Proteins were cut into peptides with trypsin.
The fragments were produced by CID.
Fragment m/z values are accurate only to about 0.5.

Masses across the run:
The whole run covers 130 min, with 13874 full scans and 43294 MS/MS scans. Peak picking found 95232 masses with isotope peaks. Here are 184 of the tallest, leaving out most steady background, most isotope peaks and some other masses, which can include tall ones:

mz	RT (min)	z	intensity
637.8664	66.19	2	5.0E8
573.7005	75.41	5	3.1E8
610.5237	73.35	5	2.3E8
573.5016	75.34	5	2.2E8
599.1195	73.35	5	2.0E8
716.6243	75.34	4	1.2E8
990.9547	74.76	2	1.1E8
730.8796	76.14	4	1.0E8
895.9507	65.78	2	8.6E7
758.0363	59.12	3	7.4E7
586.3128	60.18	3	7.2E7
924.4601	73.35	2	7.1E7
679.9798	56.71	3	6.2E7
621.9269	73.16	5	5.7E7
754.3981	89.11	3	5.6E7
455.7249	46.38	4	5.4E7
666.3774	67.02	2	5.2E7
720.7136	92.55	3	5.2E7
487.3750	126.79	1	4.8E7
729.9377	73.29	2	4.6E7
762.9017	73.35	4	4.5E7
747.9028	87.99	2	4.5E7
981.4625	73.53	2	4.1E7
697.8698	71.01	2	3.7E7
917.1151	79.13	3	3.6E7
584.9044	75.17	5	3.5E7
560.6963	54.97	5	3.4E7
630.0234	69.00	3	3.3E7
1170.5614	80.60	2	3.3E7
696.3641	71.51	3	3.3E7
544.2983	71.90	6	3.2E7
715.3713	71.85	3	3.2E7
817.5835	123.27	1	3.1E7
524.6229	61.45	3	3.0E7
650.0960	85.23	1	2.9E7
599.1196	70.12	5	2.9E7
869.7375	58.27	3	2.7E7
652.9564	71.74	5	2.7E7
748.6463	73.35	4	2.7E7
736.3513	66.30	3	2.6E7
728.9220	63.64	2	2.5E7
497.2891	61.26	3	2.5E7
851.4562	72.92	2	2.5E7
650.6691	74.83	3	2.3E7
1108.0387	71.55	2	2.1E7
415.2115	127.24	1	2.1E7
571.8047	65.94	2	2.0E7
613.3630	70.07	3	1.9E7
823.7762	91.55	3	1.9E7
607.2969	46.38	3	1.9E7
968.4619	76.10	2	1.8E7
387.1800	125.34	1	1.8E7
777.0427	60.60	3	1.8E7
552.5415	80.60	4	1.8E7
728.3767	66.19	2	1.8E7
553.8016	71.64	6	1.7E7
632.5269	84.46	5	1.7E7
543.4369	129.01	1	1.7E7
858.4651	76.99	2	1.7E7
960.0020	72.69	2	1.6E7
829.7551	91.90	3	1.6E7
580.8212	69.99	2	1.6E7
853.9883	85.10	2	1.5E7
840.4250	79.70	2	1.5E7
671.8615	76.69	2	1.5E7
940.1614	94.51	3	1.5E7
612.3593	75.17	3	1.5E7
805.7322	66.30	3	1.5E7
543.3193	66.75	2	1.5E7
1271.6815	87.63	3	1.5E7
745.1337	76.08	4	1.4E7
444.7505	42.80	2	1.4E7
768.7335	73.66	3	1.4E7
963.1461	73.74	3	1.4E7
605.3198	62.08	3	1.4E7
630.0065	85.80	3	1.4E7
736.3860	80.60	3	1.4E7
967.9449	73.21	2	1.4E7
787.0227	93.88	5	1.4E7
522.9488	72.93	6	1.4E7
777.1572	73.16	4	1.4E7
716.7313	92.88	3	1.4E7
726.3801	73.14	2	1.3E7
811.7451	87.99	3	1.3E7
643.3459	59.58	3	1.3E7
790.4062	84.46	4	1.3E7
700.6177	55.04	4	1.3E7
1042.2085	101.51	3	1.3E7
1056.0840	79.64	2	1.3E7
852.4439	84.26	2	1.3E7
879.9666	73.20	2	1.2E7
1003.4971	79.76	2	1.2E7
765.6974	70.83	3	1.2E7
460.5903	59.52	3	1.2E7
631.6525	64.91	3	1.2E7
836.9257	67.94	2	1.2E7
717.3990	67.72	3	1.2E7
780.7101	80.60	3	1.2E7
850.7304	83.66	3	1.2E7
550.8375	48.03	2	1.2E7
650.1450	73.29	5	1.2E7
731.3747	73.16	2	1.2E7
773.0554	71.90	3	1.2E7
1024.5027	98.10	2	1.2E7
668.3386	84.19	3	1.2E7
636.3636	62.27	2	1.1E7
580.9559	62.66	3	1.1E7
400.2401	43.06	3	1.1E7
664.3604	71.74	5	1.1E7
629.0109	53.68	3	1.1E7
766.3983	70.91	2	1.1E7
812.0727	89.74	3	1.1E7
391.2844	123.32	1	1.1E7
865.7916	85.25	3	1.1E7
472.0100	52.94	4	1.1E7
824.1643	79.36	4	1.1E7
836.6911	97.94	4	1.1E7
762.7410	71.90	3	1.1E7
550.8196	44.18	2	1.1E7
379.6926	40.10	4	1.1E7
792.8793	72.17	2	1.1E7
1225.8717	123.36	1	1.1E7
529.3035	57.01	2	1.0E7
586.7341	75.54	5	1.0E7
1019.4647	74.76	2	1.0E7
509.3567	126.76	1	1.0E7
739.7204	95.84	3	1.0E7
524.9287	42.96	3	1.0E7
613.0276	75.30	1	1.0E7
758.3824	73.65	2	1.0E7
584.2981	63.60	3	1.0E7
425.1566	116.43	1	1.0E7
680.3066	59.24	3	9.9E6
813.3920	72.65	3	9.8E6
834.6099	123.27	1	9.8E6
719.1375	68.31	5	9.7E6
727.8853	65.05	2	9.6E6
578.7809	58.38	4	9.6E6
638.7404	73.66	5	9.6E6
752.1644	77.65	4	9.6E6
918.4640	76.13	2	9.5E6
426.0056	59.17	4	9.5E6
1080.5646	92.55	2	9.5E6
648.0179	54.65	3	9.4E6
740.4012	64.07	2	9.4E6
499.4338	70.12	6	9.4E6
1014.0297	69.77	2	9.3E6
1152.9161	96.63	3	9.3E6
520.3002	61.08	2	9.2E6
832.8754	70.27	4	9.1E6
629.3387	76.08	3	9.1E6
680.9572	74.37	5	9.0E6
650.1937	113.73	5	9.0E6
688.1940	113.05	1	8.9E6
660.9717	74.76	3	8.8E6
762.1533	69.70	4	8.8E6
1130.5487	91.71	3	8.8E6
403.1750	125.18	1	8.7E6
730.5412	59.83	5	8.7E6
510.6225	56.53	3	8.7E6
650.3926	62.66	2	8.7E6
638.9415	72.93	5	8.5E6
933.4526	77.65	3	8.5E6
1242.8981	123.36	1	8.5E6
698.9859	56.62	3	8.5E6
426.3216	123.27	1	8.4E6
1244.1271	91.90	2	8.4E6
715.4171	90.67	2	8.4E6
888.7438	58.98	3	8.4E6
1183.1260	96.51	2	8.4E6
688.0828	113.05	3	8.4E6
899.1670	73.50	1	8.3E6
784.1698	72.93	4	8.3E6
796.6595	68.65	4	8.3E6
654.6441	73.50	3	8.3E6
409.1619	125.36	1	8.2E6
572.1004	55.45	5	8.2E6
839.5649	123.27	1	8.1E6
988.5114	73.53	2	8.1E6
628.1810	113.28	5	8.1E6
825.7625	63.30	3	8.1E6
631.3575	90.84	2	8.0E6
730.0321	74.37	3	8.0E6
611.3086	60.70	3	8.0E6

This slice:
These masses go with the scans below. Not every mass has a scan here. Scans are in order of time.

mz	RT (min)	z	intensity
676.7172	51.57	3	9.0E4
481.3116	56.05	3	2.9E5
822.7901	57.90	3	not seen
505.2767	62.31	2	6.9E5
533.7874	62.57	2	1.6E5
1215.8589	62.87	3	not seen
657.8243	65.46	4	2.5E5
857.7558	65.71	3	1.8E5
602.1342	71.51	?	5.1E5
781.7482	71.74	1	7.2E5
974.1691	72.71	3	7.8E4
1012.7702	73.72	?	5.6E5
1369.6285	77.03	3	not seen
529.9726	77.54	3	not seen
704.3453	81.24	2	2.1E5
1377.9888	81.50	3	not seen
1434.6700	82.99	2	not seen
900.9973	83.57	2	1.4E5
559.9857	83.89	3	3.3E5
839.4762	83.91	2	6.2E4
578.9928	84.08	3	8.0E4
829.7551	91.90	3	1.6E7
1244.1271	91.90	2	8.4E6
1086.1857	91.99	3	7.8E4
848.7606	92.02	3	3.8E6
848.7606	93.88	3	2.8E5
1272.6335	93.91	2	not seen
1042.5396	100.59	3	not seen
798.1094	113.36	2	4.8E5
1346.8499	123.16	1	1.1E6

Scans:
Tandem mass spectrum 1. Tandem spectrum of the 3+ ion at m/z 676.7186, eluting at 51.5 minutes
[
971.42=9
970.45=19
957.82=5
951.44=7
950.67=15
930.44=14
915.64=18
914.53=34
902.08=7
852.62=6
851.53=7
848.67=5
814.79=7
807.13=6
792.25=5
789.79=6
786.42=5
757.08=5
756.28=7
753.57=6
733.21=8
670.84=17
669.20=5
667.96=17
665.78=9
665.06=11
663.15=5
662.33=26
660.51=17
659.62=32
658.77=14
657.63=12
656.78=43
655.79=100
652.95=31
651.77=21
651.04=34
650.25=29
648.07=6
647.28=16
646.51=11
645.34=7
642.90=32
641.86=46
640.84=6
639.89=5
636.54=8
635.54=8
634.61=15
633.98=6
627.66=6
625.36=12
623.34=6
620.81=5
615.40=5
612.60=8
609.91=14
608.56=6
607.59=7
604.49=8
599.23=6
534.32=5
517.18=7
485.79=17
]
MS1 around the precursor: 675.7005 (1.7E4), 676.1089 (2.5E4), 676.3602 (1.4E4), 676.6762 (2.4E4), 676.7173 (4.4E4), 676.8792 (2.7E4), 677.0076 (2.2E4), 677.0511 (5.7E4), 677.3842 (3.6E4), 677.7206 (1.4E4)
Interpreted peaks:
y8	786.42
y10 +PS	970.45
y10^2+	485.79
y17^2+	902.08
y18^2+ +P	950.67
b8	930.44
b12^2+	650.25
p-H2O^3+	670.84
y10 iso1	971.42
Call: KPVDTYLLKPSGPDGLLSK
Probability correct: 98%
Next best: none

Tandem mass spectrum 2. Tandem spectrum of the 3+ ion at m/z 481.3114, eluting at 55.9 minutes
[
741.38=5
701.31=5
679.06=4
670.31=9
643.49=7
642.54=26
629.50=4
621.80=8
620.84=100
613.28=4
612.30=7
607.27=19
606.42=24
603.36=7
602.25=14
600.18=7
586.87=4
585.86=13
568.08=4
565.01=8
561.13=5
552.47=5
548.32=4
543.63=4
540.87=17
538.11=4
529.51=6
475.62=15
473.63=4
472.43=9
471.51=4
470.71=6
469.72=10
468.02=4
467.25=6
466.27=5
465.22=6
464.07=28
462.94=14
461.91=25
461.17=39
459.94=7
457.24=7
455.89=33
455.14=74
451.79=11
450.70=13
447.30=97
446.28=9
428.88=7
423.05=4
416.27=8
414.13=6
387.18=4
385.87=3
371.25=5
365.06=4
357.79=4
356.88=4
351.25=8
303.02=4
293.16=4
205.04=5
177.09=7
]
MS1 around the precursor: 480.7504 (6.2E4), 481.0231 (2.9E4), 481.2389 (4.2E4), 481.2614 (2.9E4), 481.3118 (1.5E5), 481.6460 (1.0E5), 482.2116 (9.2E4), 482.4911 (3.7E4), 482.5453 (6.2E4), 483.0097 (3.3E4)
Interpreted peaks:
y2 +KR	303.02
y3 +L	416.27
y5 +SV	602.25
y6 +V	701.31
y6^2+	351.25
y10^2+	585.86
y11^2+ +L	642.54
b7	741.38
b9^2+ +VS	464.07
b9-H2O^2+	455.14
p-H2O^3+	475.62
y5 iso1	603.36
Call: SALLRTVVSVLKR
Probability correct: 99%
Next best: none

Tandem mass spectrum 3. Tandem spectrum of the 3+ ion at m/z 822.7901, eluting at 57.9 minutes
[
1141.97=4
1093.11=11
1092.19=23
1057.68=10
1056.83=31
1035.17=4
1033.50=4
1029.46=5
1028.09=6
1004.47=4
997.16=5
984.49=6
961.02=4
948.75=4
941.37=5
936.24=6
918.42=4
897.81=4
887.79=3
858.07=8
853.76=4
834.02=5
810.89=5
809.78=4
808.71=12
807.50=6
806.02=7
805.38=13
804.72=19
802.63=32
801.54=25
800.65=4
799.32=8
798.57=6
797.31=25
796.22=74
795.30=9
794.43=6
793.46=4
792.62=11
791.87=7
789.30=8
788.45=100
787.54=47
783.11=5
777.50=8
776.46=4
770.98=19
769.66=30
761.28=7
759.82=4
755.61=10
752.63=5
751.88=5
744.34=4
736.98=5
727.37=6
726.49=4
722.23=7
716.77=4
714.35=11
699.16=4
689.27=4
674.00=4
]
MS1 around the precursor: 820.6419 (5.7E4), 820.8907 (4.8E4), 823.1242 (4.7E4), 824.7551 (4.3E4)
Interpreted peaks:
y14^2+	777.50
y20^2+	1056.83
y21^2+ +A	1092.19
b16^2+	769.66
Call: SPVAGSSTILVAQVQVDKPVSDLR
Probability correct: 90%
Next best: none

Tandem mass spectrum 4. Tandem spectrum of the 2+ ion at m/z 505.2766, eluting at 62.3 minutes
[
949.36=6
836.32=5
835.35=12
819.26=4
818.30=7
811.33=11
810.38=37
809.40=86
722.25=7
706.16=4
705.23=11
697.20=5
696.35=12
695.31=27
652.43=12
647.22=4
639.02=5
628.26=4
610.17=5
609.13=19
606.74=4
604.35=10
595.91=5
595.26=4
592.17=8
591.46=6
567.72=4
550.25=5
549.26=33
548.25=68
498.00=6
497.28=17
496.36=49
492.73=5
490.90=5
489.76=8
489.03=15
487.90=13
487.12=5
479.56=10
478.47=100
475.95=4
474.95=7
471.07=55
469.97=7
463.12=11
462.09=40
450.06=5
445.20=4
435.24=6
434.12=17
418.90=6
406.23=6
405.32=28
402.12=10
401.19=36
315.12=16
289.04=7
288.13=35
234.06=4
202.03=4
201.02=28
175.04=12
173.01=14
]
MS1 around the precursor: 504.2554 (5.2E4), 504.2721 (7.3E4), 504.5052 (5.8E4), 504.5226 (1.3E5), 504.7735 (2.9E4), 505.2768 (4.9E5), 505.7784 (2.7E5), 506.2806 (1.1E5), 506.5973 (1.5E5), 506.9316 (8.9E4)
Interpreted peaks:
y1 +R	175.04
y2 +L	288.13
y3 +I	401.19
y4 +F	548.25
y5 +F	695.31
y6 +N	809.40
y6^2+	405.32
b2 +AE	201.02
b3 +N	315.12
b4 +F	462.09
b5 +F	609.13
b6 +I	722.25
b7 +L	835.35
b5-NH3	592.17
b6-NH3	705.23
b7-NH3	818.30
a2	173.01
a4	434.12
p-H2O^2+	496.36
y3 iso1	402.12
b4 iso1	463.12
y4 iso1	549.26
b5 iso1	610.17
y5 iso1	696.35
b6-NH3 iso1	706.16
y6 iso1	810.38
b7-NH3 iso1	819.26
b7 iso1	836.32
Call: AENFFILR
Probability correct: 99%
Next best: none

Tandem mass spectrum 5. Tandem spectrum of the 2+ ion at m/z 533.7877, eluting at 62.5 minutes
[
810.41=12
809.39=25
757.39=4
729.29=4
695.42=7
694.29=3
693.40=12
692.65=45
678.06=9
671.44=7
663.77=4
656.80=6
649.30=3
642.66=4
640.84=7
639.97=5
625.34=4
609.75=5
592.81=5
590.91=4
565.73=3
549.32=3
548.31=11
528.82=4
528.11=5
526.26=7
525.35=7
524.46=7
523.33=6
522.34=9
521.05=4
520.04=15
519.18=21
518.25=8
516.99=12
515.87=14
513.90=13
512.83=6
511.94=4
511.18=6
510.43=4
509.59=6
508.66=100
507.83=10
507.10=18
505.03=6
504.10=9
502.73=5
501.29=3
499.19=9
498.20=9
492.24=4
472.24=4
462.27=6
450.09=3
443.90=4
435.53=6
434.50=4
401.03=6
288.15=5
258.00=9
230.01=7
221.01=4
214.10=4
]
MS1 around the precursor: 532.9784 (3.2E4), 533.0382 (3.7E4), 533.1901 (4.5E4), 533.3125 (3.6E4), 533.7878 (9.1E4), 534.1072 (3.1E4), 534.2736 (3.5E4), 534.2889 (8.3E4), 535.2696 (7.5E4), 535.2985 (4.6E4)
Compared with scan 4, this peptide measures about 57.02 Da heavier. Recurring here: scan 4's y2, y4, y5 and y6. Moved by the same mass: scan 4's b2 to 258.00, b4 to 519.18.
Interpreted peaks:
y2 +LR	288.15
y4 +FI	548.31
y5 +F	695.42
y6 +N	809.39
b2 +[Carbamidomethyl]-AE	258.00
b4 +NF	519.18
b5-NH3	649.30
a2	230.01
y4 iso1	549.32
y6 iso1	810.41
Call: [Carbamidomethyl]-AENFFILR
Probability correct: 50%
Next best: AE[Carbamidomethyl]NFFILR, probability 35%
The fragments leave the site open.

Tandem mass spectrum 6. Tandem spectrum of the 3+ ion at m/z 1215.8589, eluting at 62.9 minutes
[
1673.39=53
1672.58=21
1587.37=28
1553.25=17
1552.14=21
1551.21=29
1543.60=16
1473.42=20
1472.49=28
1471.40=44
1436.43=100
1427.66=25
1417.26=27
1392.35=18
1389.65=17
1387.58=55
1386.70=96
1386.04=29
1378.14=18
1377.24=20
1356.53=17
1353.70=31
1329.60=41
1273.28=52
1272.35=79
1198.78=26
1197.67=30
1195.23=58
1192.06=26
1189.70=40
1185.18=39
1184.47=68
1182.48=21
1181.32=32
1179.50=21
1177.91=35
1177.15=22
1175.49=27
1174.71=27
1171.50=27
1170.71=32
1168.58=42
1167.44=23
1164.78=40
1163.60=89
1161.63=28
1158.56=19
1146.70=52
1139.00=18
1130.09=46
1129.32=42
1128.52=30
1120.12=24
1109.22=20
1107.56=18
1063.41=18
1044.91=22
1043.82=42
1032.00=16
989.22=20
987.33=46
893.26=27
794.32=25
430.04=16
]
Interpreted peaks:
y6	794.32
y7 +V	893.26
y9 +QY	1184.47
y16^2+	1043.82
y18^2+ +GI	1129.32
y21^2+ +DGD	1272.35
y23^2+ +DI	1386.70
y24^2+ +V	1436.43
y27^2+ +AC[Carbamidomethyl]A	1587.37
y29^2+ +GD	1673.39
b10	989.22
b14	1389.65
b25^2+	1377.24
y18-H2O^2+	1120.12
b17 or b30^2+	1672.58
Call: NGEGDAC[Carbamidomethyl]AVDIDGDGILNERDN[Deamidated]C[Carbamidomethyl]QYVYNVDQR
Probability correct: 35%
Next best: NGEGDAC[Carbamidomethyl]AVDIDGDGILNERDNC[Carbamidomethyl]Q[Deamidated]YVYNVDQR, probability 25%; NGEGDAC[Carbamidomethyl]AVDIDGDGILN[Deamidated]ERDNC[Carbamidomethyl]QYVYNVDQR, probability 20%; anything else, probability 20%
The fragments leave the site open.

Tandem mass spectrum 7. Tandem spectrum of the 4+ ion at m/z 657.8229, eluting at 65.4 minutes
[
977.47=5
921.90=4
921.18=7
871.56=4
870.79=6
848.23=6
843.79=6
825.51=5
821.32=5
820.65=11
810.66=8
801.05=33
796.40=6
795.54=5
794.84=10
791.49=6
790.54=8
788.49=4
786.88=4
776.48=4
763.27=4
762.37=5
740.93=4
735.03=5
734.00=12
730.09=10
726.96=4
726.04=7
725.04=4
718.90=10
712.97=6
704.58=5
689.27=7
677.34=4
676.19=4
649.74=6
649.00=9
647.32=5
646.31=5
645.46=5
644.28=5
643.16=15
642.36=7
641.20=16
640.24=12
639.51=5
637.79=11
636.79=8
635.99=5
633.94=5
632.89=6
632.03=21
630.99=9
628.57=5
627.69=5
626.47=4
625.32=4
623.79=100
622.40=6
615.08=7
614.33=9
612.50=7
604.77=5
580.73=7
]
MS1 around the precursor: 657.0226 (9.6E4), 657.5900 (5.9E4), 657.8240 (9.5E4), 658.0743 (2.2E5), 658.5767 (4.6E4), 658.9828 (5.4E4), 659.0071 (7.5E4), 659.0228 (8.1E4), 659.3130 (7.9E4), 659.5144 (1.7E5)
Interpreted peaks:
y12^2+	734.00
y13^2+ +L	790.54
y18^3+	718.90
y20^3+ +DM	801.05
b13-H2O^2+	730.09
Call: VEDMAELTC[Carbamidomethyl]LNEASVLH[Carbamidomethyl]NLKER
Probability correct: 35%
Next best: VEDMAELTC[Carbamidomethyl]LNE[Carbamidomethyl]ASVLHNLKER, probability 20%; VEDMAELTC[Carbamidomethyl]LNEASVLHNLKE[Carbamidomethyl]R, probability 5%; VEDMAELTC[Carbamidomethyl]LNEASVLHNLK[Carbamidomethyl]ER, probability 5%; anything else, probability 35%
The fragments leave the site open.

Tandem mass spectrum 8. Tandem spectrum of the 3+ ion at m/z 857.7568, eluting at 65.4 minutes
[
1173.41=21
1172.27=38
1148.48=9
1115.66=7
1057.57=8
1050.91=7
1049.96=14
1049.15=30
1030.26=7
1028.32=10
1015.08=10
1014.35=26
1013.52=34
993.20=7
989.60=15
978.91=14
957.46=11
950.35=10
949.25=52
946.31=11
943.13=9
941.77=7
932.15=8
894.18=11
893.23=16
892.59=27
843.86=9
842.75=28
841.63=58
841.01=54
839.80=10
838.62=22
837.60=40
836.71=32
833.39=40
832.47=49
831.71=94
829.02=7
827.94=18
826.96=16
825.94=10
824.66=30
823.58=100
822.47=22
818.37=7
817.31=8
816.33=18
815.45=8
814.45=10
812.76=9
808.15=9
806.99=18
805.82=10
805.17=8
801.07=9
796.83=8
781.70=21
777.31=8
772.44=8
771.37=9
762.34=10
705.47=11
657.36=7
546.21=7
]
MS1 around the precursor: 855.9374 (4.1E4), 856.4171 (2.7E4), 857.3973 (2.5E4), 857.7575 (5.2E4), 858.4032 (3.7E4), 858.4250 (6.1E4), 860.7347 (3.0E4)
Interpreted peaks:
y12^2+	705.47
y16^2+	949.25
y17^2+ +E	1013.52
y18^2+ +A	1049.15
y20^2+ +DM	1172.27
b5	546.21
b15^2+	831.71
b6-H2O	657.36
y15^2+ or y7-NH3	892.59
Call: VEDMAELTC[Carbamidomethyl]LNEASVLHNLKER
Probability correct: 90%
Next best: none

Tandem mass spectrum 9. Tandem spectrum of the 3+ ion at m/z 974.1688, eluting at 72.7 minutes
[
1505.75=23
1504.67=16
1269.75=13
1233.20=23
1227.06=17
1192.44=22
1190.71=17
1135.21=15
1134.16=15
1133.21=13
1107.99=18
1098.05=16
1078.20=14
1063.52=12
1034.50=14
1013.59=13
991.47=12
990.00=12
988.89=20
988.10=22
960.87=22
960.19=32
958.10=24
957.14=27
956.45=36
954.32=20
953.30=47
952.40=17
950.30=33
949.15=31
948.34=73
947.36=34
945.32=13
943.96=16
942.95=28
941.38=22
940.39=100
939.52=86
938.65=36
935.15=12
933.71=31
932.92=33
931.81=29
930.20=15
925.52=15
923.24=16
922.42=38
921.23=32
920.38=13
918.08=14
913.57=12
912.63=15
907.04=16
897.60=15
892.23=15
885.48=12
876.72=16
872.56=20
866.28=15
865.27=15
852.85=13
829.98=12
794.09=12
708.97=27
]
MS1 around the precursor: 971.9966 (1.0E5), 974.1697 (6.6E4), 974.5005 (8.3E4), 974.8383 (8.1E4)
Interpreted peaks:
y8	920.38
y9 +A	991.47
y19^2+	1034.50
y21^2+ +AG	1098.05
y23^2+ +NA	1190.71
b15	1504.67
b17^2+ +PG	829.98
b19^2+ +AL	922.42
b20-H2O^2+	956.45
y14^2+ or y20^3+	708.97
Call: VADALANAAGH[Carbamidomethyl]LDDLPGALSALSDLHAHK
Probability correct: 25%
Next best: VADALANAAGHLD[Carbamidomethyl]DLPGALSALSDLHAHK, probability 5%; VADALANAAGHLDD[Carbamidomethyl]LPGALSALSDLHAHK, probability 5%; anything else, probability 65%
The fragments leave the site open.

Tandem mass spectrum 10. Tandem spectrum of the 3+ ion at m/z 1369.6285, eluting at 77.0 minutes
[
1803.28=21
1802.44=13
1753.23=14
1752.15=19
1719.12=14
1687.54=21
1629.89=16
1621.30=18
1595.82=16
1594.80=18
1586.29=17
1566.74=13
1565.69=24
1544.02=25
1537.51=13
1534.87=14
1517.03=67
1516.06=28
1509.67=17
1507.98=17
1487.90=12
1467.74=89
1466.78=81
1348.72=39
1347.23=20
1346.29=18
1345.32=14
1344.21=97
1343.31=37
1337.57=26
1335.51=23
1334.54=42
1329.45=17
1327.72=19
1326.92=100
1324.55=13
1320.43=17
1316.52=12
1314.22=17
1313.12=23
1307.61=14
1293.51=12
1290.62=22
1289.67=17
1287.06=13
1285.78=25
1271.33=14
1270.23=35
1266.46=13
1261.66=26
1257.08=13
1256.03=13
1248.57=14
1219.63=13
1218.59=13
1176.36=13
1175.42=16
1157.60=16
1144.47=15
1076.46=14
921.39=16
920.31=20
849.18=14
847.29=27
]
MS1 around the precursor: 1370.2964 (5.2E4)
Interpreted peaks: -
Call: no confident match

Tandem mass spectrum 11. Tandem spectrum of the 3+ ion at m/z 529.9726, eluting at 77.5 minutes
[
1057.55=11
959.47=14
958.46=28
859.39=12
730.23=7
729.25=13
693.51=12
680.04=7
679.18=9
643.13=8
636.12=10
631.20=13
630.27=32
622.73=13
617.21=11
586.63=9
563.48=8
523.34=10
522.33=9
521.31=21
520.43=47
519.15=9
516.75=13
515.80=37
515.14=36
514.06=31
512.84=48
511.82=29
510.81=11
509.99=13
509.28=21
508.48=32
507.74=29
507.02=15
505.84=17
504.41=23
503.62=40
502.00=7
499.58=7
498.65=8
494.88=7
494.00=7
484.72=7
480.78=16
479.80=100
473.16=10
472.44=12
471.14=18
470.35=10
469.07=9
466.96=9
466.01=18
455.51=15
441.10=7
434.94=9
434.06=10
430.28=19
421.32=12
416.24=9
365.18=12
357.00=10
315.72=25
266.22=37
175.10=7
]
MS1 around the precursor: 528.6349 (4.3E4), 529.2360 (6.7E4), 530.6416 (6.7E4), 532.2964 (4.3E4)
Interpreted peaks:
y1 +R	175.10
y3 +MQ	434.06
y4^2+ +P	266.22
y5 +V	630.27
y5^2+	315.72
b7	859.39
b7^2+	430.28
b8 +V	958.46
b8^2+	479.80
b9 +V	1057.55
y3-H2O	416.24
b9-H2O^2+	520.43
y5 iso1	631.20
b8 iso1	959.47
Call: FTLRDLLVVPMQR
Probability correct: 99%
Next best: none

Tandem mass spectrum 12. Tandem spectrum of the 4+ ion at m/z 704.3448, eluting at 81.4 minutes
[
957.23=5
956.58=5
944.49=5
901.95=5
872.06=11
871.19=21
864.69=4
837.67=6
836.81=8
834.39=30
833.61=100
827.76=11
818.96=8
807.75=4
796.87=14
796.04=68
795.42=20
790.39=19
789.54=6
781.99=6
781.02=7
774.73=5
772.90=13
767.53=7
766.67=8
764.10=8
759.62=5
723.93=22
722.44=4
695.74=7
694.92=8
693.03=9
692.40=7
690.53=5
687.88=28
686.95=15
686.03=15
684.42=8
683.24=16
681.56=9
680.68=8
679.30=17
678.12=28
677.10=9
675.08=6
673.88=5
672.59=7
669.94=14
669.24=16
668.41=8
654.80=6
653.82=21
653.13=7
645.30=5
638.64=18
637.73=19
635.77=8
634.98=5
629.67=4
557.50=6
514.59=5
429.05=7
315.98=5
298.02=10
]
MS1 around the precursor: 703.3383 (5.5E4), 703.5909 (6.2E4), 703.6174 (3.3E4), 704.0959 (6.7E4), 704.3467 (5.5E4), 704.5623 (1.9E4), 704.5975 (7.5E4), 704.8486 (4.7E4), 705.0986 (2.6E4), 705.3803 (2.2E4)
Interpreted peaks:
y13^2+	772.90
y18^3+	723.93
y20^3+ +SE	796.04
y21^3+ +I	833.61
y22^3+ +I	871.19
b6	645.30
Call: DSIISEINRLQQEATEHVTESEER isolated at M+1
Probability correct: 98%
Next best: none

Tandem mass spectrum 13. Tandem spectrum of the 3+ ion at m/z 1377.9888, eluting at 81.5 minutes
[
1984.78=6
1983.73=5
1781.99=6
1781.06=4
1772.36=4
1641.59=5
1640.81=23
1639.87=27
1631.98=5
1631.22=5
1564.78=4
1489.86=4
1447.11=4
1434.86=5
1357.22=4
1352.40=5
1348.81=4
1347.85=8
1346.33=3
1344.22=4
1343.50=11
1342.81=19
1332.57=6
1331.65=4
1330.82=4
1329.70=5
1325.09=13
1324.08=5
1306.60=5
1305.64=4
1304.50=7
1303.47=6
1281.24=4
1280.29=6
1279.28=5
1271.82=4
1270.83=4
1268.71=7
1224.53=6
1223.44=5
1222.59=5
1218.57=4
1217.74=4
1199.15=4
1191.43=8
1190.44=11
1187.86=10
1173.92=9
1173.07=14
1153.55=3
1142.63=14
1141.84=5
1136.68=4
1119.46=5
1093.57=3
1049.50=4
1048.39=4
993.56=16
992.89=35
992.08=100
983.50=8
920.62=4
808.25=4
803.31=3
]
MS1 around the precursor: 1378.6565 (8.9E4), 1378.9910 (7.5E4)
Interpreted peaks: -
Call: not identified

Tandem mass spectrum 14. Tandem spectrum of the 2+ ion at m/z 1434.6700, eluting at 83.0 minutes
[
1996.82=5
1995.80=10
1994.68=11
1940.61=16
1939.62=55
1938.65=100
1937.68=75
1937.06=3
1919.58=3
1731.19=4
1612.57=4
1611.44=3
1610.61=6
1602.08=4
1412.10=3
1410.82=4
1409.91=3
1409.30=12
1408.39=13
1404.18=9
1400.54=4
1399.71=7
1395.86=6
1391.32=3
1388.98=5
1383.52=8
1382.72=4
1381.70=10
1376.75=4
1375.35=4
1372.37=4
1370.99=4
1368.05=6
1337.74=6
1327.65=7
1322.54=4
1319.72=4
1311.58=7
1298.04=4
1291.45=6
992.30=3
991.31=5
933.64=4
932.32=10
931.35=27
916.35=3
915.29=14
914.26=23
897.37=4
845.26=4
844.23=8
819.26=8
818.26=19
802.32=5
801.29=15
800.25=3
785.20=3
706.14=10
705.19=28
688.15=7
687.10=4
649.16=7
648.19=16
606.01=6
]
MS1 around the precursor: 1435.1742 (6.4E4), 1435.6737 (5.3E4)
Interpreted peaks:
y5	648.19
y7 +PV	844.23
y8 +F	991.31
y11 +FNE	1381.70
y14 +GGD	1610.61
y17 +PTE	1937.68
b5	606.01
b6 +V	705.19
b7 +L	818.26
b8 +I	931.35
b6-H2O	687.10
b6-NH3	688.15
b7-H2O	800.25
b7-NH3	801.29
b8-NH3	914.26
y5 iso1	649.16
b6 iso1	706.14
b7-NH3 iso1	802.32
b7 iso1	819.26
y7 iso1	845.26
b8-NH3 iso1	915.29
b8 iso1	932.32
y8 iso1	992.30
y11 iso1	1382.72
y14 iso1	1611.44
y17 iso1	1938.65
Call: [Carbamidomethyl]-SSEMNVLIPTEGGDFNEFPVPEQFK
Probability correct: 35%
Next best: anything else, probability 65%

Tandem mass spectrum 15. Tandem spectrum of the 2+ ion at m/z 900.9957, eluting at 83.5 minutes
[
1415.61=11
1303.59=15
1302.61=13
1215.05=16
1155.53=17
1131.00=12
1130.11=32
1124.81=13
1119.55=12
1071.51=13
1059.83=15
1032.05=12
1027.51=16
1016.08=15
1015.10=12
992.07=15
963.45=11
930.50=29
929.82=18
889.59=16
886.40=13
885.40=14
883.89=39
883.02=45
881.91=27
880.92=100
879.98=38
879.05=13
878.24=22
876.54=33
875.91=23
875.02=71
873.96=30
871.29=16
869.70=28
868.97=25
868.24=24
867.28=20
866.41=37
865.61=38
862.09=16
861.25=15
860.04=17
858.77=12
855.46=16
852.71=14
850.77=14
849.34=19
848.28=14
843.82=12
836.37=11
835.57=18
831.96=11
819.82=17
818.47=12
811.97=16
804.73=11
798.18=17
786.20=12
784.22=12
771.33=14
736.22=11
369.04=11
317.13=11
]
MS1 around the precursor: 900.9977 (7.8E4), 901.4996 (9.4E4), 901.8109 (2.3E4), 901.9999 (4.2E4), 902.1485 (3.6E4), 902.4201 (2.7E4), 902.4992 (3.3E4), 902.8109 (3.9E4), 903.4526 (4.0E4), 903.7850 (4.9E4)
Interpreted peaks:
y3 +GLK	317.13
y10	1155.53
y11 +F	1302.61
b8	889.59
b4-NH3	369.04
b8-H2O	871.29
Call: NN[Deamidated]GVLFENQLLQIGLK
Probability correct: 25%
Next best: anything else, probability 75%

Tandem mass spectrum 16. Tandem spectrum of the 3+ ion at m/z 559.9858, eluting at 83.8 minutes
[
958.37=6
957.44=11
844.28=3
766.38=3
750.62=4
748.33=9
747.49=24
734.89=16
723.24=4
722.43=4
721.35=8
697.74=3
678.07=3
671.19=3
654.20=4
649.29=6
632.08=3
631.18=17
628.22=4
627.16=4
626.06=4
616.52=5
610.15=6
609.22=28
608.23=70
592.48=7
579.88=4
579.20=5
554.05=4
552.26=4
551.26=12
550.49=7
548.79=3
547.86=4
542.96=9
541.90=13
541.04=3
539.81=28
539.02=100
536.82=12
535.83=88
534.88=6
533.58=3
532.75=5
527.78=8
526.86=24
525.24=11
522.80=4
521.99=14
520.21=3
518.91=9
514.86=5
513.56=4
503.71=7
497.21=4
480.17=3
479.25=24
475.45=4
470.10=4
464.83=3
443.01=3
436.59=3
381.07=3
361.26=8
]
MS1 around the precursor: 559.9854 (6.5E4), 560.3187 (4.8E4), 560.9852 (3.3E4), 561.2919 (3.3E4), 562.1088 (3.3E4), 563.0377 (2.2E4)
Interpreted peaks:
y3 +FSK	381.07
y5 +GL	551.26
y6 +G	608.23
y7 +L	721.35
y7^2+	361.26
y14^2+	747.49
b8	844.28
b9 +L	957.44
b9^2+	479.25
b10^2+ +L	535.83
b10-H2O^2+	526.86
y5 iso1	552.26
y6 iso1	609.22
y7 iso1	722.43
b9 iso1	958.37
Call: ALTDKVTDLLGGLFSK
Probability correct: 99%
Next best: none

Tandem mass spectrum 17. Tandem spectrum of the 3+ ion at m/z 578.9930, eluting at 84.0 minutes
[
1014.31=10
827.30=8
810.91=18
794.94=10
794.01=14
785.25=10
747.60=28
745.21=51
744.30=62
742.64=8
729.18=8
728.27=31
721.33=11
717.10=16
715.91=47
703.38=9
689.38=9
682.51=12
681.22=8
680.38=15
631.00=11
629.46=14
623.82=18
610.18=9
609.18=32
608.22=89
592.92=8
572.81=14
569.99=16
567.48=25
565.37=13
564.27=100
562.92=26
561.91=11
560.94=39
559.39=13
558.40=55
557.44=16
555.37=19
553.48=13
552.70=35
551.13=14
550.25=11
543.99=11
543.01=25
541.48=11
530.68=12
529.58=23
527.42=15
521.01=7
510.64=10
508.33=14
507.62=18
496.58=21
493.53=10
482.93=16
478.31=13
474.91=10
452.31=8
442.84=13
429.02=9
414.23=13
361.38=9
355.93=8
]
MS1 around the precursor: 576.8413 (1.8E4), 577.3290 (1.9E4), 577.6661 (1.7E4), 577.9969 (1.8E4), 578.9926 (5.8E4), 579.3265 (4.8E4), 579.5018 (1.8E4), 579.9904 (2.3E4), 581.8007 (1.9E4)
Interpreted peaks:
y5	551.13
y6 +G	608.22
y7 +L	721.33
y7^2+	361.38
y14^2+	747.60
b10^2+	564.27
b11^2+ +G	592.92
y7-H2O	703.38
b14-H2O^2+	742.64
y6 iso1	609.18
Call: [Carbamidomethyl]-ALTDKVTDLLGGLFSK
Probability correct: 30%
Next best: anything else, probability 70%

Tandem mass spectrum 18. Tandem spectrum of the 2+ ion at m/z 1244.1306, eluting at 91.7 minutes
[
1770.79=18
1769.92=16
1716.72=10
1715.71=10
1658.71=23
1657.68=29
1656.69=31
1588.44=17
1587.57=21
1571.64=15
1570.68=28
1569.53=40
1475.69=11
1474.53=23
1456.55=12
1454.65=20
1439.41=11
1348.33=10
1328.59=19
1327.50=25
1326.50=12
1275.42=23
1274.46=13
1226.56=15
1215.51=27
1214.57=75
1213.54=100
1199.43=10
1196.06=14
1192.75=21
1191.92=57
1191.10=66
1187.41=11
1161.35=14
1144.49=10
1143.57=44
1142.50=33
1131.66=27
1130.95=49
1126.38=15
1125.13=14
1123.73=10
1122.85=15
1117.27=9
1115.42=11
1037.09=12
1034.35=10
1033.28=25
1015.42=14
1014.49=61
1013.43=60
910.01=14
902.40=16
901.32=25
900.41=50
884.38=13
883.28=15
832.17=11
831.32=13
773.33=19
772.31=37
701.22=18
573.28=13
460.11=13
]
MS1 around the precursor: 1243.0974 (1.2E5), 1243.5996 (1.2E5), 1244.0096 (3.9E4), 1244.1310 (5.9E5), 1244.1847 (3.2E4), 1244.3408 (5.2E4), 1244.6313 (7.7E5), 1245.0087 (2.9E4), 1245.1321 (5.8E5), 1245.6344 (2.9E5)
Interpreted peaks:
y4	460.11
y5 +I	573.28
y6 +Q	701.22
y7 +A	772.31
y8 +Q	900.41
y9 +L	1013.43
y10 +E	1142.50
y11 +A	1213.54
y12 +I	1326.50
y13 +Q	1454.65
y15 +SD	1656.69
y16 +L	1769.92
y19^2+ +STD	1037.09
y21^2+ +GD	1122.85
y22^2+ +E	1187.41
b8	831.32
b10 +SD	1033.28
b11 +Q	1161.35
b12 +I	1274.46
b14 +AE	1474.53
b15 +L	1587.57
b16 +Q	1715.71
y8-NH3	883.28
b13-H2O	1327.50
b14-H2O	1456.55
y14 or b15-H2O	1569.53
y7 iso1	773.33
y8 iso1	901.32
b10 iso1	1034.35
y11 iso1	1214.57
b13-H2O iso1	1328.59
b14 iso1	1475.69
b15 iso1	1588.44
y15 iso1	1657.68
b16 iso1	1716.72
y16 iso1	1770.79
Call: LEGDSTDLSDQIAELQAQIAELK
Probability correct: 99%
Next best: none

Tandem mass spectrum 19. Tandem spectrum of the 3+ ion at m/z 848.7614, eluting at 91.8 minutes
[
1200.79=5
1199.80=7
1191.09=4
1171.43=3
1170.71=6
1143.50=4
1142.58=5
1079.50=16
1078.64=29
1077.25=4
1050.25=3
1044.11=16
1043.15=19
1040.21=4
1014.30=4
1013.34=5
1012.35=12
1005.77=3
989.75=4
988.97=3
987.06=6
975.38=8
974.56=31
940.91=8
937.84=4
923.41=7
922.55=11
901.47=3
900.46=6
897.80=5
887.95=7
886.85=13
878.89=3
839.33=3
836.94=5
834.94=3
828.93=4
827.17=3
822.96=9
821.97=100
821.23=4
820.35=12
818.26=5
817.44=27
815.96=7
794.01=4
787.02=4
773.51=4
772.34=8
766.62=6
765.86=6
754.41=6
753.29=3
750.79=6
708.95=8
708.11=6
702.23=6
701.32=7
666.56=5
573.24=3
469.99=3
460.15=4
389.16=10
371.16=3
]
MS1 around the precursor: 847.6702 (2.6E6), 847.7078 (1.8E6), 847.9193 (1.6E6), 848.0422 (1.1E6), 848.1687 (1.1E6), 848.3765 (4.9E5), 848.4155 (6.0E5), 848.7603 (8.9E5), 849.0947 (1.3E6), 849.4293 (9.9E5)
Interpreted peaks:
y3 +ELK	389.16
y4 +A	460.15
y5 +I	573.24
y6 +Q	701.32
y7 +A	772.34
y8 +Q	900.46
y10 +EL	1142.58
y15^2+	828.93
b16^2+	886.85
b17^2+ +A	922.55
b19^2+ +QI	1043.15
b20^2+ +A	1078.64
y3-H2O	371.16
y7-H2O	754.41
y15-NH3^2+ or y15-H2O^2+	820.35
y7 iso1	773.51
y8 iso1	901.47
y10 iso1	1143.50
Call: [Carbamidomethyl]-LEGDSTDLSDQIAELQAQIAELK
Probability correct: 25%
Next best: anything else, probability 75%

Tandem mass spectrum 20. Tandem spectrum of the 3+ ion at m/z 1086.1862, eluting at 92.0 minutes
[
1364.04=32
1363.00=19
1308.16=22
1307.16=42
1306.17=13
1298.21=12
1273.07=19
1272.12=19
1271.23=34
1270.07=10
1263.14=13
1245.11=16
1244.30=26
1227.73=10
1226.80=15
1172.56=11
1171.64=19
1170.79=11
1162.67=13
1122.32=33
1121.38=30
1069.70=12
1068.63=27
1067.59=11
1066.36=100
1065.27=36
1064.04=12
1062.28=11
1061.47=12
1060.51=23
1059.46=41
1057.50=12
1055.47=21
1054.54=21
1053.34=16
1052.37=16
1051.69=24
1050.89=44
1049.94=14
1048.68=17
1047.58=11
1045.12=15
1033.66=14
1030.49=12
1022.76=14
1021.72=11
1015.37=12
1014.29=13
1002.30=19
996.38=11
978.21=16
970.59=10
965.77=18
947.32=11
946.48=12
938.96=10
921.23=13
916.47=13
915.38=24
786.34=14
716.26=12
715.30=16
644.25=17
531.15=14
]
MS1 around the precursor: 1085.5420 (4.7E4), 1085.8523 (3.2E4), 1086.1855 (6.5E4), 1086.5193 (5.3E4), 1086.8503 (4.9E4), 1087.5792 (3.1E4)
Interpreted peaks:
y4	531.15
y5 +I	644.25
y6 +A	715.30
y8 +EA	915.38
b10	1052.37
b24^2+	1271.23
y7 or b8-H2O	786.34
y22^2+ or b23-H2O^2+	1226.80
y8 iso1	916.47
Call: C[Carbamidomethyl]PSGPGTFTFQTSQGNDIFQAVEAAIQQQK isolated at M+1
Probability correct: 90%
Next best: none

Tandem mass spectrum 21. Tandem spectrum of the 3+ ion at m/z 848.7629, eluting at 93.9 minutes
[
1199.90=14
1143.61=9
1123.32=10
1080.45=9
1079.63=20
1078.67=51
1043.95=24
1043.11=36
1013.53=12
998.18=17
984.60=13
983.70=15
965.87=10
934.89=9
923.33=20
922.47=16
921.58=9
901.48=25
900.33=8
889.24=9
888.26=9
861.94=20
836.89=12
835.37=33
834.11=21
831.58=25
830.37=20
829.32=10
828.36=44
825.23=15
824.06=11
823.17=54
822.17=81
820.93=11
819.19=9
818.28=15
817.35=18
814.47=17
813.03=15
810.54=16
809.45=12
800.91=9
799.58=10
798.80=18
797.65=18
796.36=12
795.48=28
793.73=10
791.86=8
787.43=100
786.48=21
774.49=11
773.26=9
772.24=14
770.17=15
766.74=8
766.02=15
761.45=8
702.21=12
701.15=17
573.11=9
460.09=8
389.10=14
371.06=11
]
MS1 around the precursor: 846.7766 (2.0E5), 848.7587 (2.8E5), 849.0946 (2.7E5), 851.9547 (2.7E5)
Interpreted peaks:
y3 +ELK	389.10
y4 +A	460.09
y8	900.33
y9 +L	1013.53
y21^2+	1123.32
b8	888.26
b17^2+	922.47
b19^2+ +QI	1043.11
b20^2+ +A	1078.67
b22^2+ +EL	1199.90
Call: [Carbamidomethyl]-LEGDSTDLSDQIAELQAQIAELK
Probability correct: 20%
Next best: LEGDSTDLSDQIAE[Carbamidomethyl]LQAQIAELK, probability 10%; anything else, probability 70%
The fragments leave the site open.

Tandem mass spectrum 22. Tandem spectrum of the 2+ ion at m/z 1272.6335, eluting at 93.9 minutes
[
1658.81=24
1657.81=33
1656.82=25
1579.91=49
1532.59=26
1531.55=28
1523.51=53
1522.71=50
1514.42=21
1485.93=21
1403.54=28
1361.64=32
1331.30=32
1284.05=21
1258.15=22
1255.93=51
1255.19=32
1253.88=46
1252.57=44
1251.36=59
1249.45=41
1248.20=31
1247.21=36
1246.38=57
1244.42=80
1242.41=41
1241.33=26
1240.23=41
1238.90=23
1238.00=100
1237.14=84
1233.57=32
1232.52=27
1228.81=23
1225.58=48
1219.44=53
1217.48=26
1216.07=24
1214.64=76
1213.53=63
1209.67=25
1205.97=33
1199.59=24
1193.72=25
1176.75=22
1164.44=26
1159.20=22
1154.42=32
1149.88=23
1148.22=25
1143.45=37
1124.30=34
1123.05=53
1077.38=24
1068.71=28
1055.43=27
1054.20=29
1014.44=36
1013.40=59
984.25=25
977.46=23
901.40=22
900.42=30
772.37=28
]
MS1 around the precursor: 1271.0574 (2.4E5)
Interpreted peaks:
y7	772.37
y8 +Q	900.42
y9 +L	1013.40
y11 +AE	1213.53
y15	1656.82
y21^2+	1123.05
b14	1531.55
y8 iso1	901.40
y9 iso1	1014.44
b14 iso1	1532.59
Call: [Carbamidomethyl]-LEGDSTDLSDQIAELQAQIAELK
Probability correct: 25%
Next best: LE[Carbamidomethyl]GDSTDLSDQIAELQAQIAELK, probability 10%; anything else, probability 65%
The fragments leave the site open.

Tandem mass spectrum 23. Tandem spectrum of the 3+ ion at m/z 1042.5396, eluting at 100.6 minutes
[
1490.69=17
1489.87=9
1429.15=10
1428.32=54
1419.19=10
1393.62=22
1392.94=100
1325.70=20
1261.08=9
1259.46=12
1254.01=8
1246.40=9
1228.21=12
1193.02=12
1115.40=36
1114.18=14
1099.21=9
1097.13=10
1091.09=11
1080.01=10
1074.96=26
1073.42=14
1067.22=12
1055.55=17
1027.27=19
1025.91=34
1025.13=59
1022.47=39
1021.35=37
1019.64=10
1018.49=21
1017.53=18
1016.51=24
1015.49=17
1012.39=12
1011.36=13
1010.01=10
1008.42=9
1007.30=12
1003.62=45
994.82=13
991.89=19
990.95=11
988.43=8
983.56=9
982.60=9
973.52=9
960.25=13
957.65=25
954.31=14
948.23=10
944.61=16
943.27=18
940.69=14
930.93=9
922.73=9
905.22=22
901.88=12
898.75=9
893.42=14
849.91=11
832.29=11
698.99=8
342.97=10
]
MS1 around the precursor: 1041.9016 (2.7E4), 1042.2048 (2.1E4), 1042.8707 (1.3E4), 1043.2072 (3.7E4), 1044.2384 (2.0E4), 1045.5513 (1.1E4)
Interpreted peaks:
y7	832.29
y9 +LQ	1073.42
y18^2+	1021.35
b15^2+	905.22
b16^2+ +A	940.69
b17^2+ +T	990.95
b22^2+	1261.08
b26^2+	1489.87
y9-H2O or a9	1055.55
Call: IQLLEEELDRAQEQLATALQNLEEAEK isolated at M+1
Probability correct: 35%
Next best: anything else, probability 65%

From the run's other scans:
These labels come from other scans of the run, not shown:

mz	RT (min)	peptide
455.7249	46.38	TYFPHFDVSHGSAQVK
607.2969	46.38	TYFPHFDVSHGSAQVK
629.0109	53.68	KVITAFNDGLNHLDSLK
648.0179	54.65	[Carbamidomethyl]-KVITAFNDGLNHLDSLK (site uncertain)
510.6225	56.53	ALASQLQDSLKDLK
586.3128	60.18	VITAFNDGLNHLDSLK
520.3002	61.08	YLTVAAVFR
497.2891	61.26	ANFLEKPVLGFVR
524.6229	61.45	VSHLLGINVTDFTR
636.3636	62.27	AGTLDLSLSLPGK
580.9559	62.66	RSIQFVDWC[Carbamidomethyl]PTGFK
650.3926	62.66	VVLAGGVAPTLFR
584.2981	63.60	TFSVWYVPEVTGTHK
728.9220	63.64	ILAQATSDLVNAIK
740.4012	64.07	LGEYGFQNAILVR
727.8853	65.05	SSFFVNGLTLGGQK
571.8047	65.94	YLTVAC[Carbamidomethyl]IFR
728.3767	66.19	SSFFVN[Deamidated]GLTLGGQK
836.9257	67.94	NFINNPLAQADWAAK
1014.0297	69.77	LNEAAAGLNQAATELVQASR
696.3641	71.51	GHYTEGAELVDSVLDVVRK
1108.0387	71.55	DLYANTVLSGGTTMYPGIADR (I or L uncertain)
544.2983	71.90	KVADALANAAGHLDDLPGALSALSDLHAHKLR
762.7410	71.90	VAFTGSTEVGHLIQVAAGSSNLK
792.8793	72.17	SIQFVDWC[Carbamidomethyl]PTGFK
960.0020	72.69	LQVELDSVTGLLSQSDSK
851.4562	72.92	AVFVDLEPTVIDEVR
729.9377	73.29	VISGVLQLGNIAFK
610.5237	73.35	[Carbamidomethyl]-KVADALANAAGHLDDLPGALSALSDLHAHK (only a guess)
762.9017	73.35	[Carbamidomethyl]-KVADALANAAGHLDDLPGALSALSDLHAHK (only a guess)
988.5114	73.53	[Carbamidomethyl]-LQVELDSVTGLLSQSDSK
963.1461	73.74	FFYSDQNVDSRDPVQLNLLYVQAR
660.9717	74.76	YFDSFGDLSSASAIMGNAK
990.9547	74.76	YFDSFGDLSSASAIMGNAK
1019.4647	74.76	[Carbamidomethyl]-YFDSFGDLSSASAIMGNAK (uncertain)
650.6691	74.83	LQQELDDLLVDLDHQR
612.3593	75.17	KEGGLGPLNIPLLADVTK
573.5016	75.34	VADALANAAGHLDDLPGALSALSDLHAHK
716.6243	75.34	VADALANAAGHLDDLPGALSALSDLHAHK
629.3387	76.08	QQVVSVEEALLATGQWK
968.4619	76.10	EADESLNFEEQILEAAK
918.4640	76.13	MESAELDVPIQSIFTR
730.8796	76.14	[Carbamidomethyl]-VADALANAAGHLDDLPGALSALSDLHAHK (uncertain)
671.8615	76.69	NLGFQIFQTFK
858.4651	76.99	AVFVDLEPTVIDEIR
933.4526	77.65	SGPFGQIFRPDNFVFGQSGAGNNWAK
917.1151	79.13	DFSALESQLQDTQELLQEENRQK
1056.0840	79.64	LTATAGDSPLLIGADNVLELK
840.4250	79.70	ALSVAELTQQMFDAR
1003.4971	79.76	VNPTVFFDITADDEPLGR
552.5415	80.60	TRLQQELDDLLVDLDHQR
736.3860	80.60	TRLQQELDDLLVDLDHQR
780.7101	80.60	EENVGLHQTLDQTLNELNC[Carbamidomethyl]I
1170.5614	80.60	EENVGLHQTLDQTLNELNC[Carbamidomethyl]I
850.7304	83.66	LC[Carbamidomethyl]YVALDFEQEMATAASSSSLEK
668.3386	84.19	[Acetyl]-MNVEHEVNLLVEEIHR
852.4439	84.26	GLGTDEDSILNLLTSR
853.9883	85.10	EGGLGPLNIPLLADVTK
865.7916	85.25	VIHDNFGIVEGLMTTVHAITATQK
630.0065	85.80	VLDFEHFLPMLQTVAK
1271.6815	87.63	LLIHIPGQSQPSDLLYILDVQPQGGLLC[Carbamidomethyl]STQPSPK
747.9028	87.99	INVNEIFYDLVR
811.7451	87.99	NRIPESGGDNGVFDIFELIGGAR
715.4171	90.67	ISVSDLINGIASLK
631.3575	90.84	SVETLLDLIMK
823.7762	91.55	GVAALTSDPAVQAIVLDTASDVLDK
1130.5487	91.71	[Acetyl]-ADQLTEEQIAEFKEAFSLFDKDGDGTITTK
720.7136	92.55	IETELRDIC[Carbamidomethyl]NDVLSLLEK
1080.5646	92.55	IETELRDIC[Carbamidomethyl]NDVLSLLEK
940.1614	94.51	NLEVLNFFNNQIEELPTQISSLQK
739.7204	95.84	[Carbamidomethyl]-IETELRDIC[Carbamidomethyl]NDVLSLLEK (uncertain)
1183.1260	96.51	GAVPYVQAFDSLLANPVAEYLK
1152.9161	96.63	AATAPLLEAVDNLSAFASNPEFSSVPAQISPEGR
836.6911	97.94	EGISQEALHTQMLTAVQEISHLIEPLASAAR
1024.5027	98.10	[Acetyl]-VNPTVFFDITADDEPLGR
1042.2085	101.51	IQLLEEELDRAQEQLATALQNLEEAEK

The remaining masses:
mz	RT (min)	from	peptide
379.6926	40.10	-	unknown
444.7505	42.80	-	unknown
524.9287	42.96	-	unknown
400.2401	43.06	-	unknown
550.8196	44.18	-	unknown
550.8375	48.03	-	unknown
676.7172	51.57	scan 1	KPVDTYLLKPSGPDGLLSK
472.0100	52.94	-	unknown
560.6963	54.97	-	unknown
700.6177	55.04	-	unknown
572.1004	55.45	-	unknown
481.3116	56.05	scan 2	SALLRTVVSVLKR
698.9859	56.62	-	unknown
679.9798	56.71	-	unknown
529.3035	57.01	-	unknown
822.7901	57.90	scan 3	SPVAGSSTILVAQVQVDKPVSDLR
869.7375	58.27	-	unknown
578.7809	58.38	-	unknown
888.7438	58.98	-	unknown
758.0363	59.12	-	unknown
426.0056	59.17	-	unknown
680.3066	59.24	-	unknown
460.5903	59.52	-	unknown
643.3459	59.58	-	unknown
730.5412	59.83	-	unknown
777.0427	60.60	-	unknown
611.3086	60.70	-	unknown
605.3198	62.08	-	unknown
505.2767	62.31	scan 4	AENFFILR
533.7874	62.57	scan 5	[Carbamidomethyl]-AENFFILR (site uncertain)
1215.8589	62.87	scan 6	NGEGDAC[Carbamidomethyl]AVDIDGDGILNERDN[Deamidated]C[Carbamidomethyl]QYVYNVDQR (only a guess)
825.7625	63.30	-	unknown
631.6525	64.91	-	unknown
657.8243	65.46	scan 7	VEDMAELTC[Carbamidomethyl]LNEASVLH[Carbamidomethyl]NLKER (only a guess)
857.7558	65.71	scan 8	VEDMAELTC[Carbamidomethyl]LNEASVLHNLKER
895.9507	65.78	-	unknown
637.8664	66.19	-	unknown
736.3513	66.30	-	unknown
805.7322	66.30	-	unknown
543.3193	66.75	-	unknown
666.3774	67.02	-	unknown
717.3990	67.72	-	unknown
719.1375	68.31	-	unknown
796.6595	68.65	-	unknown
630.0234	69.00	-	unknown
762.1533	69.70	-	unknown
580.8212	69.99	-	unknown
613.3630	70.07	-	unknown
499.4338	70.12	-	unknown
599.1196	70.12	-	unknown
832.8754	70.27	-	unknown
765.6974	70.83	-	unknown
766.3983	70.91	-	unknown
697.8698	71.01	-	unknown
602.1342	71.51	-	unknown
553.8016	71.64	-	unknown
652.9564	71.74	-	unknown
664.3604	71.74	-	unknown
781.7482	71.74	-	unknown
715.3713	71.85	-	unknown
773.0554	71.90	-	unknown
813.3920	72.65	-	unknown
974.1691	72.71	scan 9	VADALANAAGH[Carbamidomethyl]LDDLPGALSALSDLHAHK (only a guess)
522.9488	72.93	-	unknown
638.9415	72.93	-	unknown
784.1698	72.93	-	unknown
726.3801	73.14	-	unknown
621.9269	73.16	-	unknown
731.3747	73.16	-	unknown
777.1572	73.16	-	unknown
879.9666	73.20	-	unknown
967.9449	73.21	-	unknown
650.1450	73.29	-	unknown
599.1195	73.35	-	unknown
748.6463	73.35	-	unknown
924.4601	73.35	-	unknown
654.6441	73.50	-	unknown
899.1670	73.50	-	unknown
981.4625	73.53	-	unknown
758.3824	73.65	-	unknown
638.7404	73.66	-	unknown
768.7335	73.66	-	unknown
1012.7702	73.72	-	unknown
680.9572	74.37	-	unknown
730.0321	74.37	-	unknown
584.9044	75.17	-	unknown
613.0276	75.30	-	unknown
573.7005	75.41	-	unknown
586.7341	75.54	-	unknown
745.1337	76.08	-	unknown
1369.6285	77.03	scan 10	unknown
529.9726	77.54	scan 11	FTLRDLLVVPMQR
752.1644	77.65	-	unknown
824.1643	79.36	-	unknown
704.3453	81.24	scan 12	DSIISEINRLQQEATEHVTESEER isolated at M+1
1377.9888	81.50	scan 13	unknown
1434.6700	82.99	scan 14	[Carbamidomethyl]-SSEMNVLIPTEGGDFNEFPVPEQFK (only a guess)
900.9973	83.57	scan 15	NN[Deamidated]GVLFENQLLQIGLK (only a guess)
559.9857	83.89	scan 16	ALTDKVTDLLGGLFSK
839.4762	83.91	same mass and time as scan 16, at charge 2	ALTDKVTDLLGGLFSK
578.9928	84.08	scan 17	[Carbamidomethyl]-ALTDKVTDLLGGLFSK (only a guess)
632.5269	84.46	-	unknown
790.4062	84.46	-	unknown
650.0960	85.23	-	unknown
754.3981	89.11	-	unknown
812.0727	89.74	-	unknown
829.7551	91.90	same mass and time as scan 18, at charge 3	LEGDSTDLSDQIAELQAQIAELK
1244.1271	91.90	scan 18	LEGDSTDLSDQIAELQAQIAELK
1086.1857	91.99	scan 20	C[Carbamidomethyl]PSGPGTFTFQTSQGNDIFQAVEAAIQQQK isolated at M+1
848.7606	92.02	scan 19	[Carbamidomethyl]-LEGDSTDLSDQIAELQAQIAELK (only a guess)
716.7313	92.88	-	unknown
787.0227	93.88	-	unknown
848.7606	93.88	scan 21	[Carbamidomethyl]-LEGDSTDLSDQIAELQAQIAELK (only a guess)
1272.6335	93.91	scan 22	[Carbamidomethyl]-LEGDSTDLSDQIAELQAQIAELK (only a guess)
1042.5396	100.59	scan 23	IQLLEEELDRAQEQLATALQNLEEAEK isolated at M+1 (only a guess)
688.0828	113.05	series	likely a PEG-type polymer or detergent, one of a series with steps of C2H4O
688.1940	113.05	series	likely a PEG-type polymer or detergent, one of a series with steps of C2H4O
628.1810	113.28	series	likely a PEG-type polymer or detergent, one of a series with steps of C2H4O
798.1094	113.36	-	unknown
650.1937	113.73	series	likely a PEG-type polymer or detergent, one of a series with steps of C2H4O
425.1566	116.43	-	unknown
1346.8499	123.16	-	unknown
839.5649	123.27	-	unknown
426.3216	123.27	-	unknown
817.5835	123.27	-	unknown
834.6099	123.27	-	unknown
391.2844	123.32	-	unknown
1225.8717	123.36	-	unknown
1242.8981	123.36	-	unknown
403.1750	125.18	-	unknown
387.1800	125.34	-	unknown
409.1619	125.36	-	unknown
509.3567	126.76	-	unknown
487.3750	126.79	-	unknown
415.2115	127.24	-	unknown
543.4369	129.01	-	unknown